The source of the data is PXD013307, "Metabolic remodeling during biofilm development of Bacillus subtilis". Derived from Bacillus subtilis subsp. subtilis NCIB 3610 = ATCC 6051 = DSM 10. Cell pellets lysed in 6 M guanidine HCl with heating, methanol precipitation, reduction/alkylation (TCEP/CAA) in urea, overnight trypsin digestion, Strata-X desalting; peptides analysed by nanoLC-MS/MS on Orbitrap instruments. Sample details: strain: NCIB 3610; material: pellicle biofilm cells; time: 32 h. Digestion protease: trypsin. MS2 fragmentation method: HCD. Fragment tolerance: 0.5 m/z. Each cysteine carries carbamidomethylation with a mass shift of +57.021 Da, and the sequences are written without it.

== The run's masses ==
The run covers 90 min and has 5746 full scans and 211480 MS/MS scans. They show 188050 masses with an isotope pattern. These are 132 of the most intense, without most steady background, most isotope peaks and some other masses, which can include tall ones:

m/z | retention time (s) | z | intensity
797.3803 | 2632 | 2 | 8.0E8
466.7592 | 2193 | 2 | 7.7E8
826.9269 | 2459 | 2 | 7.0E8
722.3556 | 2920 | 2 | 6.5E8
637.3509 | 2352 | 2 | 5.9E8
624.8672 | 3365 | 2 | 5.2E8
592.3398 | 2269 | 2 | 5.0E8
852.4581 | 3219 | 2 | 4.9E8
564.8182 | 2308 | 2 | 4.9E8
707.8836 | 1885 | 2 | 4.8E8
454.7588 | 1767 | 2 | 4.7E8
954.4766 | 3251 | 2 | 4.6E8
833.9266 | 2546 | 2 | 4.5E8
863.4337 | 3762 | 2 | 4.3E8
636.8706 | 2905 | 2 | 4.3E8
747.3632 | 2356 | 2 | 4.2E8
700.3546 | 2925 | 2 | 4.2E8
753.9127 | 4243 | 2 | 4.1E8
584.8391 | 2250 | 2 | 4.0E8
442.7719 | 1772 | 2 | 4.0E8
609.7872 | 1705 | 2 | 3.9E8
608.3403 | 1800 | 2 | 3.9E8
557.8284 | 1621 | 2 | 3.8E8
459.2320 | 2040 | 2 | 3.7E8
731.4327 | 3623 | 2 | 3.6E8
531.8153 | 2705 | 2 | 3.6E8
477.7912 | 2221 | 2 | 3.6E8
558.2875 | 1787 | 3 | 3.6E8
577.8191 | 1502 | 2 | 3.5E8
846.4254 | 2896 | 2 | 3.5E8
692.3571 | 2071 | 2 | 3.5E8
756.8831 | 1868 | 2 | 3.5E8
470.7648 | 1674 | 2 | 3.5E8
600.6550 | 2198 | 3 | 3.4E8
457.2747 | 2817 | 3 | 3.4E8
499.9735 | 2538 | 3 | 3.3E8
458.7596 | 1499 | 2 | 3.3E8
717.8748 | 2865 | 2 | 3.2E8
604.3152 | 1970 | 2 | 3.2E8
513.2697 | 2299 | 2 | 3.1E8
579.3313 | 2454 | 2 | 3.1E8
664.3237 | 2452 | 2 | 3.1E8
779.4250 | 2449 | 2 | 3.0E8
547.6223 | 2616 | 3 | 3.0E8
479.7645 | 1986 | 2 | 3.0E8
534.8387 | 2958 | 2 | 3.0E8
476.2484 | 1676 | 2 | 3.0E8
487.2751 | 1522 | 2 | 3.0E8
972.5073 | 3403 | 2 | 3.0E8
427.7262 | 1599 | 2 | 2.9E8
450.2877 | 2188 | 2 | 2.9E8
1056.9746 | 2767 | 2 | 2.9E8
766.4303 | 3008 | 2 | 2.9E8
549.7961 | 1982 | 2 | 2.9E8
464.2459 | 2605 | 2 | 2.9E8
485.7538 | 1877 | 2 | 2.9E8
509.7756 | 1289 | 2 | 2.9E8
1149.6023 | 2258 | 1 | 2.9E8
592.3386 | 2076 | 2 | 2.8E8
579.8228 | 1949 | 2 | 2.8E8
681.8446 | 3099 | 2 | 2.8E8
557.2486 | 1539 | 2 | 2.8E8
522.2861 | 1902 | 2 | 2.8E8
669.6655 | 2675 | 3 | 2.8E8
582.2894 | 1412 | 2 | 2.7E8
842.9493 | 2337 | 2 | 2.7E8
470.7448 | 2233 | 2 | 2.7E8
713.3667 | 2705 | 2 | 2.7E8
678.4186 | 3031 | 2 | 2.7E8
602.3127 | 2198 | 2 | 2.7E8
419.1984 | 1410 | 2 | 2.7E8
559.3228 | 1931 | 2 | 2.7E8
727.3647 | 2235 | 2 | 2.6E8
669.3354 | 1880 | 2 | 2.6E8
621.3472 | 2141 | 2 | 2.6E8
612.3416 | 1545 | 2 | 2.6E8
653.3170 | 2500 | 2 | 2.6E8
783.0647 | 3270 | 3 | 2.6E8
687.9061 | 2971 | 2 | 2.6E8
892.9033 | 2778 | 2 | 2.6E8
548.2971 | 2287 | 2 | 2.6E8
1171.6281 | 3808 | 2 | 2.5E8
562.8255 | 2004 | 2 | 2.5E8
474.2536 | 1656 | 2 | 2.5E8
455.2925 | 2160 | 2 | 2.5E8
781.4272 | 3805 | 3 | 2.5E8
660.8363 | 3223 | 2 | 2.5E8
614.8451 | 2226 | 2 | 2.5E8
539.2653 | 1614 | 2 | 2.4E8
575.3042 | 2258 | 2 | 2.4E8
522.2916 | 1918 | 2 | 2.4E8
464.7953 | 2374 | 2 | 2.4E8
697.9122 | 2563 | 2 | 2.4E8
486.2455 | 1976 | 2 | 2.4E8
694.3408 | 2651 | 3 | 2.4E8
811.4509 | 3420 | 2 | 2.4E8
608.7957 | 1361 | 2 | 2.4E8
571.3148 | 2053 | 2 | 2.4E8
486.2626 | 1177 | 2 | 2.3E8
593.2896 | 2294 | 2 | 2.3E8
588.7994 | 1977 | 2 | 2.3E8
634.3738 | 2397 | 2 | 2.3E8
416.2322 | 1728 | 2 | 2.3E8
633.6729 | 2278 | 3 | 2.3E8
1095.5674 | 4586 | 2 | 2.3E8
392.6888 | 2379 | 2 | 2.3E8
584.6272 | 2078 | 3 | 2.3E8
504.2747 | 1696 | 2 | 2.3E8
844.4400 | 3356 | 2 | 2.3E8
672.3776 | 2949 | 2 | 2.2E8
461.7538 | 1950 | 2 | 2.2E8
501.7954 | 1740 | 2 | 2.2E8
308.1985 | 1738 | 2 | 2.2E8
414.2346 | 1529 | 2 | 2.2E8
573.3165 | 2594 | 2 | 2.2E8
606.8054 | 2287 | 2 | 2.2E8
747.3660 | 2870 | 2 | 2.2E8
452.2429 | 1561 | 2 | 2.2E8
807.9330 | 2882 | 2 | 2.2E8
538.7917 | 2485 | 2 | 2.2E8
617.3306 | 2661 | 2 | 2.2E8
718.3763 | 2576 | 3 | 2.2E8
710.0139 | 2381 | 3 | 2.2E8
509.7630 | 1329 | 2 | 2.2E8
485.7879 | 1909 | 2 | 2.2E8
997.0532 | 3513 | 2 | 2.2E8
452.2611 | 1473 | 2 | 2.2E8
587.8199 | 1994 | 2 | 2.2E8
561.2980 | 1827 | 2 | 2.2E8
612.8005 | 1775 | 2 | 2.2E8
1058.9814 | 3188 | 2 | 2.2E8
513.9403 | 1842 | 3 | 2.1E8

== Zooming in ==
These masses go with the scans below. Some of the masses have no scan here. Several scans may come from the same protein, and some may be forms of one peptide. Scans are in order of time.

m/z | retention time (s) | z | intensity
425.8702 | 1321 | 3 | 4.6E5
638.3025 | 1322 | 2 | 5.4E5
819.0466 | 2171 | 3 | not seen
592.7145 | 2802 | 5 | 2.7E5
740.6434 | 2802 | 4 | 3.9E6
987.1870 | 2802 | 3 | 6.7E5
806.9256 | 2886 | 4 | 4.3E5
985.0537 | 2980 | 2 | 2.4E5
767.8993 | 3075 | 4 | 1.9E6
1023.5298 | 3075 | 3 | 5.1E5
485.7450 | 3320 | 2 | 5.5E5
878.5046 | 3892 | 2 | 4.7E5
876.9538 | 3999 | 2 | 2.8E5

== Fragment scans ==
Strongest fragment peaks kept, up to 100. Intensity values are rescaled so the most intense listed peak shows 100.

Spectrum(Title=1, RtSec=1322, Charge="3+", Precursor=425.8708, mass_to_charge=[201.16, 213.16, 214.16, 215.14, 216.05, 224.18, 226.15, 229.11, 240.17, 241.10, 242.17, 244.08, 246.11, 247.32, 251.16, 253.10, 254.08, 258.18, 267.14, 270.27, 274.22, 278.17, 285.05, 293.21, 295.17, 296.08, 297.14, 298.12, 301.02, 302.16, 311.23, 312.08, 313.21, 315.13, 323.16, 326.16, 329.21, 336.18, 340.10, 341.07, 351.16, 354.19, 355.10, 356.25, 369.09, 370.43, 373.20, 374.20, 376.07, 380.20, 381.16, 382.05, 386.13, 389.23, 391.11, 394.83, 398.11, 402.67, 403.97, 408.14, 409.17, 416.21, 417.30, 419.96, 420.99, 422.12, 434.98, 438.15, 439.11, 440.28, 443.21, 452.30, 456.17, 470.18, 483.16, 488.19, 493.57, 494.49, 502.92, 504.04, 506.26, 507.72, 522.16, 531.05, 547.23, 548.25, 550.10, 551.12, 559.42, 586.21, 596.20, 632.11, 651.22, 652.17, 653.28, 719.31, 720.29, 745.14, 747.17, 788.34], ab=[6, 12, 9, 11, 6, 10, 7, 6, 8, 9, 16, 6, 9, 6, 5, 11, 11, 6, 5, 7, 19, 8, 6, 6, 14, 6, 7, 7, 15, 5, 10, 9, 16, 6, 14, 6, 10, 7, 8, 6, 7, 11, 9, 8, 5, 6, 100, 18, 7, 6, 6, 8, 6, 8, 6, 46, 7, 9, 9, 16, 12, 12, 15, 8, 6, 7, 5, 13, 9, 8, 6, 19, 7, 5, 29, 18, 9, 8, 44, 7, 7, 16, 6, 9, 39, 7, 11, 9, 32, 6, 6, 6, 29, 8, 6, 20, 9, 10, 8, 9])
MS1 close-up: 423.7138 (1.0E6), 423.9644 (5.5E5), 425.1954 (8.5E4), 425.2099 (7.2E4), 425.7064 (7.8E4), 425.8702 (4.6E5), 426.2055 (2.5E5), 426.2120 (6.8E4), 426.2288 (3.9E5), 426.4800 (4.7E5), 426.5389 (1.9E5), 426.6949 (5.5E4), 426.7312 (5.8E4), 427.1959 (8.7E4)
Labelled peaks: b3-H2O+ at 254.08, b6++ at 313.21, y5++ at 326.16, y3+ or b4+ at 373.20, y6++ or b7++ at 394.83, y7++ or b8++ at 452.30, y4+ or b5+ at 488.19, y8++ at 502.92, y9++ at 559.42, y5+ at 651.22, y5+ iso1 at 652.17, y6+ or b7+ at 788.34
Proposed sequence: GTLTDHYDPTR, 0.99
Source protein: Putative membrane protease YugP (yugP, O05248)

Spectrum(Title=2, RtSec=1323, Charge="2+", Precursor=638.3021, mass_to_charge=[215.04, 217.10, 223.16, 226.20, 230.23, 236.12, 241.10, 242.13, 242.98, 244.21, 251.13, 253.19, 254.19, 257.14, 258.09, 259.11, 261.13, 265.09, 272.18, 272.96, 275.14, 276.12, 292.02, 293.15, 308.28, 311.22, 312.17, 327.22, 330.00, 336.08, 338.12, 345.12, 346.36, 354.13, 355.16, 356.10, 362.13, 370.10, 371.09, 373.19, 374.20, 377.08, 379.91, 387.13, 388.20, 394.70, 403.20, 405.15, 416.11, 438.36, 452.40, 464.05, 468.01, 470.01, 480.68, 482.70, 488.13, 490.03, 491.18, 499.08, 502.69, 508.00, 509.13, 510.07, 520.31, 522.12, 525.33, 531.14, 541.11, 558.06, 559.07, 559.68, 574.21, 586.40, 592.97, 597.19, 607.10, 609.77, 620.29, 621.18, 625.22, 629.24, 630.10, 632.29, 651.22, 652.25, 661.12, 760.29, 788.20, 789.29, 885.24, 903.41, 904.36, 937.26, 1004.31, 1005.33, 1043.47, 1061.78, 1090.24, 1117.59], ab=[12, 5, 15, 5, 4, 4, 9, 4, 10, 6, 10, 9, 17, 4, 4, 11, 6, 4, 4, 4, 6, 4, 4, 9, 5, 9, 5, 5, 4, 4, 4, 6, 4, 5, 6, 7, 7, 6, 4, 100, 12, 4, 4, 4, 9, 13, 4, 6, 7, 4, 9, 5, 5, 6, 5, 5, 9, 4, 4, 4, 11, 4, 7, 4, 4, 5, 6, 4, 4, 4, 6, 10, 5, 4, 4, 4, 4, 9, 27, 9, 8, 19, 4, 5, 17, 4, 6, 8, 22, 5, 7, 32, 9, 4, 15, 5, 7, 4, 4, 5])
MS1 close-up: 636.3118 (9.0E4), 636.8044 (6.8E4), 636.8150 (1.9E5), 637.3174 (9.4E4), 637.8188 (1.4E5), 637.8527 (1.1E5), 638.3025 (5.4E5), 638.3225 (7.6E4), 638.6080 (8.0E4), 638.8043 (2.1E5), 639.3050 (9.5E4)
Labelled peaks: b3-H2O+ at 254.19, y2-NH3+ at 259.11, b3+ at 272.18, a4+ at 345.12, y3+ or b4+ at 373.19, y6++ or b7++ at 394.70, y7++ or b8++ at 452.40, y4+ or b5+ at 488.13, y8++ at 502.69, b6-H2O+ at 607.10, y10++ at 609.77, b6+ at 625.22, prec-H2O++ at 629.24, y5+ at 651.22, y5+ iso1 at 652.25, y6+ or b7+ at 788.20, y7+ at 903.41, y7+ iso1 at 904.36, y8+ at 1004.31, y8+ iso1 at 1005.33
Proposed sequence: GTLTDHYDPTR, 0.99
Source protein: Putative membrane protease YugP (yugP, O05248)

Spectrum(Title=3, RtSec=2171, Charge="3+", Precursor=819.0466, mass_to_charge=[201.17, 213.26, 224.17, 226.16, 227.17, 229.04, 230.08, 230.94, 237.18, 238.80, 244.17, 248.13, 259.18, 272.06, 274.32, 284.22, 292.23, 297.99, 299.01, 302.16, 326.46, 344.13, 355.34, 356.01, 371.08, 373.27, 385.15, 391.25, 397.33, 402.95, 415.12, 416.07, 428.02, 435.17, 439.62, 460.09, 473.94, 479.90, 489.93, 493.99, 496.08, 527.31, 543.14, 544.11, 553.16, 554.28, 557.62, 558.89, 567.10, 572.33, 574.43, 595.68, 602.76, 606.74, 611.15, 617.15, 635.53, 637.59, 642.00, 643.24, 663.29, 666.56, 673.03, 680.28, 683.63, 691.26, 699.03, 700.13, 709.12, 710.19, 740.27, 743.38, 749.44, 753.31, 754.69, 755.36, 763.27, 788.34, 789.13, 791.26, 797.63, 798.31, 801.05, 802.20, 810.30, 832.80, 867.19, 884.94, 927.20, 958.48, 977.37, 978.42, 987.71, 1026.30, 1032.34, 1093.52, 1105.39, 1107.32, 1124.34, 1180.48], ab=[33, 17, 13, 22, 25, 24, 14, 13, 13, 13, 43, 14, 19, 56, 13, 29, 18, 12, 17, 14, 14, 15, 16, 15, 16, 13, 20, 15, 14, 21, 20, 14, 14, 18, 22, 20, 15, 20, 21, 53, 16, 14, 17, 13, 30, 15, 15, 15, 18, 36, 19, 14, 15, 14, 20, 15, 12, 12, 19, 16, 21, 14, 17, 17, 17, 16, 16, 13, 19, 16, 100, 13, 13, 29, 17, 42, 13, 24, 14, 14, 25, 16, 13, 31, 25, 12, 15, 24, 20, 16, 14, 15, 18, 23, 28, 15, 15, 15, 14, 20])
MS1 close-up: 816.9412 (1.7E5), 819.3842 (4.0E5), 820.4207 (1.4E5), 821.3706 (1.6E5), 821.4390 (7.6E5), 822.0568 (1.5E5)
Labelled peaks: nothing assigned
Proposed sequence: unknown

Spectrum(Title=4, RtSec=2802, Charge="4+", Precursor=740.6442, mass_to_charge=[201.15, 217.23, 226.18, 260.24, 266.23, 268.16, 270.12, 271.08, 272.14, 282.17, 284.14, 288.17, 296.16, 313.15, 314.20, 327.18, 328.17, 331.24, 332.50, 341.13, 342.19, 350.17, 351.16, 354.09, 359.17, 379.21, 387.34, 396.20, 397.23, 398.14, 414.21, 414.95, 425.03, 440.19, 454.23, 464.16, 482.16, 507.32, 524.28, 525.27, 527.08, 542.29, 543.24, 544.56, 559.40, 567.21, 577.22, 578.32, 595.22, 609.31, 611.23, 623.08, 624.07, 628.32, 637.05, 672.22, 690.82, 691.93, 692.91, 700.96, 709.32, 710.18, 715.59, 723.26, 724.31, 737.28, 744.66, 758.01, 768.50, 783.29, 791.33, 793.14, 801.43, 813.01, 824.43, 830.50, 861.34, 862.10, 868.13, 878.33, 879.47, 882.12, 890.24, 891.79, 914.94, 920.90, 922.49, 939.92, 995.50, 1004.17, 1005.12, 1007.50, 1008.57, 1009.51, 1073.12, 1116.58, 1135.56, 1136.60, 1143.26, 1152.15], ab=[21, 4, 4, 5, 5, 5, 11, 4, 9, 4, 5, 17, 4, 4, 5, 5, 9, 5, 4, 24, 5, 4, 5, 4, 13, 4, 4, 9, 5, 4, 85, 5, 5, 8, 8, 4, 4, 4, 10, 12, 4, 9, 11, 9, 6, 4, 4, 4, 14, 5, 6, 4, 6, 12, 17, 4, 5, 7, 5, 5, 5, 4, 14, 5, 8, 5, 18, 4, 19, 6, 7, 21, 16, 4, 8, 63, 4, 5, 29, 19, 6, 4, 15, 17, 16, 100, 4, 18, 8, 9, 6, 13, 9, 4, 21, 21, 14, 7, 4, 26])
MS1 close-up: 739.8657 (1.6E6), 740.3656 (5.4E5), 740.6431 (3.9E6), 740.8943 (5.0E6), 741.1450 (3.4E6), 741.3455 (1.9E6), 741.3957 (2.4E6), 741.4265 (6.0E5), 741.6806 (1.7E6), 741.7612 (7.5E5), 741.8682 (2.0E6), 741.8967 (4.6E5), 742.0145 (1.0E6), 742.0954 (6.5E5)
Labelled peaks: b2+ at 201.15, b3-H2O+ or y2-H2O+ at 270.12, y2+ or b3+ at 288.17, b4-H2O+ at 341.13, b4+ at 359.17, y7++ at 396.20, b5-H2O+ at 454.23, y6+ at 628.32, y11++ at 637.05, y20+++ at 744.66, y14++ at 793.14, y23+++ at 830.50, y16++ at 890.24, y25+++ or b26+++ at 891.79, y26+++ at 920.90, y17++ at 939.92, y18++ at 1004.17, y9+ at 1007.50, y9+ iso1 at 1008.57, y10+ at 1135.56, y10+ iso1 at 1136.60
Proposed sequence: SISAISVASHEVGHALQHQESYGALVLR, 0.99
Source protein: Putative membrane protease YugP (yugP, O05248)

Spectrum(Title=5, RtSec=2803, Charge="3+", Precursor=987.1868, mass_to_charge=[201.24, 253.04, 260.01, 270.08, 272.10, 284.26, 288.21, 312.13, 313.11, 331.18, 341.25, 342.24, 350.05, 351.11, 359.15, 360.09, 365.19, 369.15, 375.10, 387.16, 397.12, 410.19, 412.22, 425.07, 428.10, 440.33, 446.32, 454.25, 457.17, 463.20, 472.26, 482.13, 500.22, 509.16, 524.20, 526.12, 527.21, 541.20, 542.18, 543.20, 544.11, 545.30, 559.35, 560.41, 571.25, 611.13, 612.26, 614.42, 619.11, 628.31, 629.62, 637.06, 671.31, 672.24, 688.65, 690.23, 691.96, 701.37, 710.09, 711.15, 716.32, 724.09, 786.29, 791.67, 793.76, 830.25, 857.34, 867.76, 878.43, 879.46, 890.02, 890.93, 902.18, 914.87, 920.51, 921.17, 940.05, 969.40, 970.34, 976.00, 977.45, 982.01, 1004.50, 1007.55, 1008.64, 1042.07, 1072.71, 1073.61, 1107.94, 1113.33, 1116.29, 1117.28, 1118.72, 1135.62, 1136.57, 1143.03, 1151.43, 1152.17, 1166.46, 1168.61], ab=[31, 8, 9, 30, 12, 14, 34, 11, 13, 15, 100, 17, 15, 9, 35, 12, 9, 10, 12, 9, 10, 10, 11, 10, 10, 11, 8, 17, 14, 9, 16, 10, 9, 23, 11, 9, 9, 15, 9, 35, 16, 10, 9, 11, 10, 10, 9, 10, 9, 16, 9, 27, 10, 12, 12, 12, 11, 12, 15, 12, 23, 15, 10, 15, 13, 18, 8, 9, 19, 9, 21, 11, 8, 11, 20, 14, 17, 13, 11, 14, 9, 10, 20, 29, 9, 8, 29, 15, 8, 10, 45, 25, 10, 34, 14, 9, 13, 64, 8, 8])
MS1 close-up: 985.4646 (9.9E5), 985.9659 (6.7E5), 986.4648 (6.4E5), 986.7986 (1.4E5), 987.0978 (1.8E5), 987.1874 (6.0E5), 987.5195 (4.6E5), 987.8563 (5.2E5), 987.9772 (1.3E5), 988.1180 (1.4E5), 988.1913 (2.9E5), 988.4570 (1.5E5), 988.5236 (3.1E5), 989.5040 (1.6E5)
Same neutral mass as scan 4, at another charge and at about the same time. The peaks in common include that scan's b2+, b4+, y9+, y10+ and y16++.
Labelled peaks: b2+ at 201.24, b3-H2O+ or y2-H2O+ at 270.08, y2+ at 288.21, b4-H2O+ at 341.25, b4+ at 359.15, b4+ iso1 at 360.09, b5-H2O+ at 454.25, b5+ at 472.26, b6+ at 559.35, y8+ at 878.43, y8+ iso1 at 879.46, y16++ at 890.02, y9+ at 1007.55, y9+ iso1 at 1008.64, y19++ at 1072.71, y20++ at 1116.29, y10+ at 1135.62, y10+ iso1 at 1136.57
Proposed sequence: SISAISVASHEVGHALQHQESYGALVLR, 0.99
Source protein: Putative membrane protease YugP (yugP, O05248)

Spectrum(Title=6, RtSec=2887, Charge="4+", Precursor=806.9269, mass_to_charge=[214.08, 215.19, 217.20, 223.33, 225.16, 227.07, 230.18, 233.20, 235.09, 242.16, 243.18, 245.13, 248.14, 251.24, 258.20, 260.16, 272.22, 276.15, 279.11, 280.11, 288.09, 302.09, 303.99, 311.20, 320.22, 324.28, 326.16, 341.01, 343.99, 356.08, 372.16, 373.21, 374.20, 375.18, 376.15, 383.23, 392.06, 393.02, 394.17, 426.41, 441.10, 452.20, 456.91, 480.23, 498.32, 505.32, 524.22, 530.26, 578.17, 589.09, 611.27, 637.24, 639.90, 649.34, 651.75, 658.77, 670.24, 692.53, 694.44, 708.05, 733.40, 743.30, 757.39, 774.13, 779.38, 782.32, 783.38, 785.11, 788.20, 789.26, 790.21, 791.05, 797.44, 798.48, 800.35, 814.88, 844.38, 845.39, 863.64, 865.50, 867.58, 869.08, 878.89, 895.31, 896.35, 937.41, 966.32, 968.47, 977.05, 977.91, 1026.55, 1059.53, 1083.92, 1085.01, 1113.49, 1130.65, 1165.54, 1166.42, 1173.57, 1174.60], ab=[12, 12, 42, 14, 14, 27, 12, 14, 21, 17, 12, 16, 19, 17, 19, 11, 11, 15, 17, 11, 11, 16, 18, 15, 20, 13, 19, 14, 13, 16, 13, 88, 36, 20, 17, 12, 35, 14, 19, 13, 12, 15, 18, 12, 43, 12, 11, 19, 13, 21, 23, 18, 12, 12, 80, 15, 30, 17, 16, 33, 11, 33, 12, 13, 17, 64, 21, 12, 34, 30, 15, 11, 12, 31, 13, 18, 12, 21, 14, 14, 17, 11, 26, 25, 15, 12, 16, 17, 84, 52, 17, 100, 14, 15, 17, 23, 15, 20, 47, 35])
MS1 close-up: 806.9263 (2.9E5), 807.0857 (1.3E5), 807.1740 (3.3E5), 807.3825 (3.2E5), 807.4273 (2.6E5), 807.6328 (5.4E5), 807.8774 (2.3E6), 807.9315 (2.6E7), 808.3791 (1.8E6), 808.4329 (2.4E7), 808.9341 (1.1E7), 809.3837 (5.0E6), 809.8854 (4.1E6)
Labelled peaks: a2+ at 242.16, y2+ at 276.15, y3+ at 373.21, b3+ at 383.23, b7++ at 392.06, b4-H2O+ at 480.23, b4+ at 498.32, b5+ at 611.27, y17+++ at 651.75, b7+ at 782.32, b7+ iso1 at 783.38, y6+ at 788.20, y15++ at 878.89, y17++ at 977.05, y18++ at 1026.55, y19++ at 1083.92, y20++ at 1165.54, b10+ at 1173.57, b10+ iso1 at 1174.60
Proposed sequence: RILDINGLYDVPVEPVRGTLTDHYDPTR, 0.99
Source protein: Putative membrane protease YugP (yugP, O05248)

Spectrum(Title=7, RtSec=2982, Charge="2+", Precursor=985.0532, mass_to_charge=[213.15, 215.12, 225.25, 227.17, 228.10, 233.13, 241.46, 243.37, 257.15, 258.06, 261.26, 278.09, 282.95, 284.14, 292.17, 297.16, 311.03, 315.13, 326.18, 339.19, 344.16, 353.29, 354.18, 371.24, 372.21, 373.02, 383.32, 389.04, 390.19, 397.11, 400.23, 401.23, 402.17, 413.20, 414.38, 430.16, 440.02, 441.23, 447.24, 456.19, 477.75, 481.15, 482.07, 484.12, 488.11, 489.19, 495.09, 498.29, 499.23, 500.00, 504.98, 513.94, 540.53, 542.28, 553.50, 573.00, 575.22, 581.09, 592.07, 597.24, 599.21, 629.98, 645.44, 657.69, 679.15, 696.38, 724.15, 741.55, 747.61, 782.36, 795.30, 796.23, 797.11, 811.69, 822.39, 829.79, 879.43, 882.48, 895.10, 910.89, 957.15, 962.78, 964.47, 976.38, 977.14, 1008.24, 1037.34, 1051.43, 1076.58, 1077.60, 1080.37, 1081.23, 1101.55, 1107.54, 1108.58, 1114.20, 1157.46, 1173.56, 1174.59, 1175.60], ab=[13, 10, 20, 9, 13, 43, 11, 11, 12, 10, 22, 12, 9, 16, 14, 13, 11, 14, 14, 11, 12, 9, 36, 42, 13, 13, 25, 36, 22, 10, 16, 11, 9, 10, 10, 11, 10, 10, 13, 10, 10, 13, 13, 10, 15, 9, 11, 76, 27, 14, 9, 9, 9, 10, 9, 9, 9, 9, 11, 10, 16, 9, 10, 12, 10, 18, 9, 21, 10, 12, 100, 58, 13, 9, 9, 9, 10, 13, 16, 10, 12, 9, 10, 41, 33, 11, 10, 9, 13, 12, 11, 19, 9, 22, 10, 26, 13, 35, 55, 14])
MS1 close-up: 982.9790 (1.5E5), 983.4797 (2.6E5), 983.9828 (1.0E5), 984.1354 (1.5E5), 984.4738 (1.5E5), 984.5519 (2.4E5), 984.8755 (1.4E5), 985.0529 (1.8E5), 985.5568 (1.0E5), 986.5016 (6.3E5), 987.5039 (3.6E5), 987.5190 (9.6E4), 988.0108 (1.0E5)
Labelled peaks: y3-NH3+ at 354.18, y3+ at 371.24, y3+ iso1 at 372.21, b3+ at 383.32, b4-NH3+ at 481.15, b4+ at 498.29, b4+ iso1 at 499.23, y5+ at 599.21, y6+ at 696.38, b7+ at 782.36, y7+ at 795.30, y7+ iso1 at 796.23, prec-NH3++ at 976.38, b10+ at 1173.56
Proposed sequence: RILDINGLYDVPVEPVR via the M+1 peak, 0.99
Source protein: Putative membrane protease YugP (yugP, O05248)

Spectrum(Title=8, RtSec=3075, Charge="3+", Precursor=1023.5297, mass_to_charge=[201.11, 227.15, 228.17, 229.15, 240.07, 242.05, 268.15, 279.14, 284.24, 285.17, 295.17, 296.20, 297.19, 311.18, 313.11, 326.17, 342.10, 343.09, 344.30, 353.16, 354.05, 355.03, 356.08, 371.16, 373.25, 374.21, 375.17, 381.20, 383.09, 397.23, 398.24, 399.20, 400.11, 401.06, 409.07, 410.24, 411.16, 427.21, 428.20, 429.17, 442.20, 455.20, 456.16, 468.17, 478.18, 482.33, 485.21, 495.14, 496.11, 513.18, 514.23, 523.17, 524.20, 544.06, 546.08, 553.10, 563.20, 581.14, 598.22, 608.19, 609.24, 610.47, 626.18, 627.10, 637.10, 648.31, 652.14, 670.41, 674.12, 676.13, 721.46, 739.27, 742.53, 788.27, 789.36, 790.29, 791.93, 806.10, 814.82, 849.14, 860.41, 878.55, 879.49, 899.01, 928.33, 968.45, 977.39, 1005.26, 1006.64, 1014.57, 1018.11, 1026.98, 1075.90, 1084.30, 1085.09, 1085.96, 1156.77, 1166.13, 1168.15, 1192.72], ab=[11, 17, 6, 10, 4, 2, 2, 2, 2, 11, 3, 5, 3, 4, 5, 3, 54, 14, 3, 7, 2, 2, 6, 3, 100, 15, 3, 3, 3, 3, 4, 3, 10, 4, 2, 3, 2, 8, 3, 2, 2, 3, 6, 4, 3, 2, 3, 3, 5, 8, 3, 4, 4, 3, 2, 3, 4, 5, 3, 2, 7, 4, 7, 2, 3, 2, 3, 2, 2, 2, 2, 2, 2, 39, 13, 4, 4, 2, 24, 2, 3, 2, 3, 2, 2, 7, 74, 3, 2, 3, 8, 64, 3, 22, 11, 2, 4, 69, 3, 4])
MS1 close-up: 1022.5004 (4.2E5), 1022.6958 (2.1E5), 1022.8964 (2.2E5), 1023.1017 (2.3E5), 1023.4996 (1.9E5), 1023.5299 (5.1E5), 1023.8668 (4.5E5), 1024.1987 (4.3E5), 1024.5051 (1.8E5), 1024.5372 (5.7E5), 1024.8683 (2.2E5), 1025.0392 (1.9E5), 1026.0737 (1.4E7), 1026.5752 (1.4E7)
Relative to scan 6, this peptide measures about 156.11 Da lighter. The peaks in common include that scan's y3+, y6+, y17++, y18++ and y19++. Moved by the same mass: scan 6's b3+ to 227.15 (b2+ here), b4+ to 342.10 (b3+ here), b5+ to 455.20 (b4+ here), b7+ to 626.18 (b6+ here).
Labelled peaks: b2+ at 227.15, b5++ at 285.17, b3+ at 342.10, y3+ at 373.25, y3+ iso1 at 374.21, a4+ at 427.21, b4+ at 455.20, b6+ at 626.18, b6+ iso1 at 627.10, b7+ at 739.27, y6+ at 788.27, y6+ iso1 at 789.36, y14++ at 814.82, y17++ at 977.39, y18++ at 1026.98, y19++ at 1084.30
Proposed sequence: ILDINGLYDVPVEPVRGTLTDHYDPTR, 0.99
Source protein: Putative membrane protease YugP (yugP, O05248)

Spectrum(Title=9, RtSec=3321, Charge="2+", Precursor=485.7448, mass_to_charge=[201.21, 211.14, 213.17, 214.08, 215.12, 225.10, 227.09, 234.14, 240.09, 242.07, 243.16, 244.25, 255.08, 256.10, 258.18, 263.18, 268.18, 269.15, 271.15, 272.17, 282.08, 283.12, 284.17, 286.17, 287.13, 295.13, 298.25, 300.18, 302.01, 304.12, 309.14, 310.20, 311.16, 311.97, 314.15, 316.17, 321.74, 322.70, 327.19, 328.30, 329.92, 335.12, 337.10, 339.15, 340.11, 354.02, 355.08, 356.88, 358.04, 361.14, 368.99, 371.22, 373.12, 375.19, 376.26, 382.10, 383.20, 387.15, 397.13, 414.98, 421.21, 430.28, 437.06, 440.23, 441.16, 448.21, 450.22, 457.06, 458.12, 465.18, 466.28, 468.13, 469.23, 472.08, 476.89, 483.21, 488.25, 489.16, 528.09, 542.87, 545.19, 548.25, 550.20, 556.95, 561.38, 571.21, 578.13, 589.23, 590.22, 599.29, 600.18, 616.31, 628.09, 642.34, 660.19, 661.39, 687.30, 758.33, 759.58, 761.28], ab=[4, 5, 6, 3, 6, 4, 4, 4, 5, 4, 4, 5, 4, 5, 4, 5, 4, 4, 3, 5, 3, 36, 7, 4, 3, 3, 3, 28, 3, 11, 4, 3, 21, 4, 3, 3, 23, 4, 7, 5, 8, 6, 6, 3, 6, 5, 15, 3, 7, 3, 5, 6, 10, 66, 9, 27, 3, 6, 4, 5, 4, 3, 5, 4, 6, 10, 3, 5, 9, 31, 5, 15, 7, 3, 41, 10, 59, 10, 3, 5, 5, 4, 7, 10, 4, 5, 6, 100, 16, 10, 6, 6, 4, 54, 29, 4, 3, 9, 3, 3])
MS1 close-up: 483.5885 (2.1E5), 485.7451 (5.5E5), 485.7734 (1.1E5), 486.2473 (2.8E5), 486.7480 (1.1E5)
Labelled peaks: nothing assigned
Proposed sequence: unknown

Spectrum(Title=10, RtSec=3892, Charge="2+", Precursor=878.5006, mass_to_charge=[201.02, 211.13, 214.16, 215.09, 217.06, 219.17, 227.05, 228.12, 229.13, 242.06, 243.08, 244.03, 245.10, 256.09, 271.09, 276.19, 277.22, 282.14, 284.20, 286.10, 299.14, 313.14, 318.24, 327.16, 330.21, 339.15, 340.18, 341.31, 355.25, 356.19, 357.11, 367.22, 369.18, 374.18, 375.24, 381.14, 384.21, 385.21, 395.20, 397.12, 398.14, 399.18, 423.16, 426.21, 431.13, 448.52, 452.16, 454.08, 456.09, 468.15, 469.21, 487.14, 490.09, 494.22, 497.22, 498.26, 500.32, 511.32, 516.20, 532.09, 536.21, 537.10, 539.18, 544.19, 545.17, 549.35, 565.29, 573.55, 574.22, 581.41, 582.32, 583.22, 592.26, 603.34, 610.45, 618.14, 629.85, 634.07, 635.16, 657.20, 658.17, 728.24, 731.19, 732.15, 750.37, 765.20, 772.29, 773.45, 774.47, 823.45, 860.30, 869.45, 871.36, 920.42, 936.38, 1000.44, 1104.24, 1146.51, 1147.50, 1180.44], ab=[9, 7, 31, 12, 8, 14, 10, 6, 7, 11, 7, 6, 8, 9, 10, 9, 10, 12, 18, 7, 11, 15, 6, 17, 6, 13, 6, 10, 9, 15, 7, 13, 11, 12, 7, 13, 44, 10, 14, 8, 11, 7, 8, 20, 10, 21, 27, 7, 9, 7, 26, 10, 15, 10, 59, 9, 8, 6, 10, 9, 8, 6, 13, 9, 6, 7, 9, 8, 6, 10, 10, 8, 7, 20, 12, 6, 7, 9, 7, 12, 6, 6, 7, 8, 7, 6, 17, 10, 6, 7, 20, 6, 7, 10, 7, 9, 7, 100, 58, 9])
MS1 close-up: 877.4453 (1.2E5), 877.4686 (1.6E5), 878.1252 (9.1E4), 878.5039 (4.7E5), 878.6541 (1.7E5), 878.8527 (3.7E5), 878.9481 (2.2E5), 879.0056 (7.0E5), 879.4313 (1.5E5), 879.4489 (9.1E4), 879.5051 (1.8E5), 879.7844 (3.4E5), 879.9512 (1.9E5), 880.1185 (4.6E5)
Labelled peaks: b3+ at 214.16, y2+ at 276.19, a4+ at 299.14, b4+ at 327.16, a5+ at 356.19, b5+ at 384.21, b5+ iso1 at 385.21, a6+ at 469.21, y4+ at 490.09, b6+ at 497.22, b6+ iso1 at 498.26, a7+ at 582.32, b7-H2O+ at 592.26, y5+ at 603.34, b7+ at 610.45, prec-H2O++ at 869.45, y8+ at 920.42, y10+ at 1146.51, y10+ iso1 at 1147.50
Proposed sequence: AAALGLLPEFGLIDVEK, 0.99
Source protein: Uncharacterized ABC transporter ATP-binding protein YtlC (ytlC, O34314)

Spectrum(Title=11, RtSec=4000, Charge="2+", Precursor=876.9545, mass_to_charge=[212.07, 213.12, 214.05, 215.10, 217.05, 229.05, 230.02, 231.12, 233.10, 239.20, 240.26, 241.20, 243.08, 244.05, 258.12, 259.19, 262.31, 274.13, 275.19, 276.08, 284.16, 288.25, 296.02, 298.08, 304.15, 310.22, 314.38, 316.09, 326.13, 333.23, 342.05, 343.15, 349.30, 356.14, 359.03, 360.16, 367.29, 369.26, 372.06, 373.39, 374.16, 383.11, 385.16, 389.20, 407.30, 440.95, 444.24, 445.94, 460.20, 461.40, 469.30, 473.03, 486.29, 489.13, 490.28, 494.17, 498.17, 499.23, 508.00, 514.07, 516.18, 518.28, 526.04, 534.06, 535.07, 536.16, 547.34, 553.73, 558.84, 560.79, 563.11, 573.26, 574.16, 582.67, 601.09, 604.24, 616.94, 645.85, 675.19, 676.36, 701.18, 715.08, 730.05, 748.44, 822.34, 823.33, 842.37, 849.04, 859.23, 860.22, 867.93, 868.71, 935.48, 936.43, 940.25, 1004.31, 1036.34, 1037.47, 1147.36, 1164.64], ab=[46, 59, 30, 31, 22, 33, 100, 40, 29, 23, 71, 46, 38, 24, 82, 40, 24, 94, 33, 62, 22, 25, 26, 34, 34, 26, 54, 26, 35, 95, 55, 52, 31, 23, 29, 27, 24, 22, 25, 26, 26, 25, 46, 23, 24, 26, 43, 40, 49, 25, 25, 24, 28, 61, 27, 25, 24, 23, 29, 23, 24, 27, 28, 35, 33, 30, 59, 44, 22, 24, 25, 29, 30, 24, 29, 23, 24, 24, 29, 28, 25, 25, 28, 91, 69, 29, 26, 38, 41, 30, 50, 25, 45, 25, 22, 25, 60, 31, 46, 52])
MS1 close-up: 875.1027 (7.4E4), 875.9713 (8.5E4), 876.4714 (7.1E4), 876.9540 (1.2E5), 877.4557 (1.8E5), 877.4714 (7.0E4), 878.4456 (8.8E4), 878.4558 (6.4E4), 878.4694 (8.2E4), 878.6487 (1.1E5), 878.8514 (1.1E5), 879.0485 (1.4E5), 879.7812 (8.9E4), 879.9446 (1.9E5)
Labelled peaks: a2+ at 230.02, b2+ at 258.12, y2+ at 333.23, y4+ at 547.34, y12++ at 748.44, y6+ at 822.34, y6+ iso1 at 823.33, prec-H2O++ at 867.93, y7+ at 935.48, y7+ iso1 at 936.43, y9+ at 1164.64
Proposed sequence: QEPSFQTLFQTIWK, 0.98
Source protein: Uncharacterized ABC transporter ATP-binding protein YtlC (ytlC, O34314)

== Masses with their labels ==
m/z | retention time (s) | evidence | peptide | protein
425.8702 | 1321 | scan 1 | GTLTDHYDPTR | yugP
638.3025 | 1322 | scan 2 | GTLTDHYDPTR | yugP
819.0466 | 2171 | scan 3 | unlabelled | -
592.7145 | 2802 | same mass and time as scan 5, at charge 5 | SISAISVASHEVGHALQHQESYGALVLR | yugP
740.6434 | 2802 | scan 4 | SISAISVASHEVGHALQHQESYGALVLR | yugP
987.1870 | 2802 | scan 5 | SISAISVASHEVGHALQHQESYGALVLR | yugP
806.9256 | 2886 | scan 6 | RILDINGLYDVPVEPVRGTLTDHYDPTR | yugP
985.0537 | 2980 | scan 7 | RILDINGLYDVPVEPVR via the M+1 peak | yugP
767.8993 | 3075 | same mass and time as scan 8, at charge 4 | ILDINGLYDVPVEPVRGTLTDHYDPTR | yugP
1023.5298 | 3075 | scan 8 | ILDINGLYDVPVEPVRGTLTDHYDPTR | yugP
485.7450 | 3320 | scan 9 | unlabelled | -
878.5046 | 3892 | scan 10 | AAALGLLPEFGLIDVEK | ytlC
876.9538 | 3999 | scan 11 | QEPSFQTLFQTIWK | ytlC

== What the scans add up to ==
- Scans 1, 2, 4, 5, 6, 7 and 8: 5 peptides of Putative membrane protease YugP (yugP, O05248). These scans cover residues 45-72 and 86-113 of its 225 residues.
- Scans 10 and 11: 2 peptides of Uncharacterized ABC transporter ATP-binding protein YtlC (ytlC, O34314). These scans cover residues 113-129 and 235-248 of its 260 residues.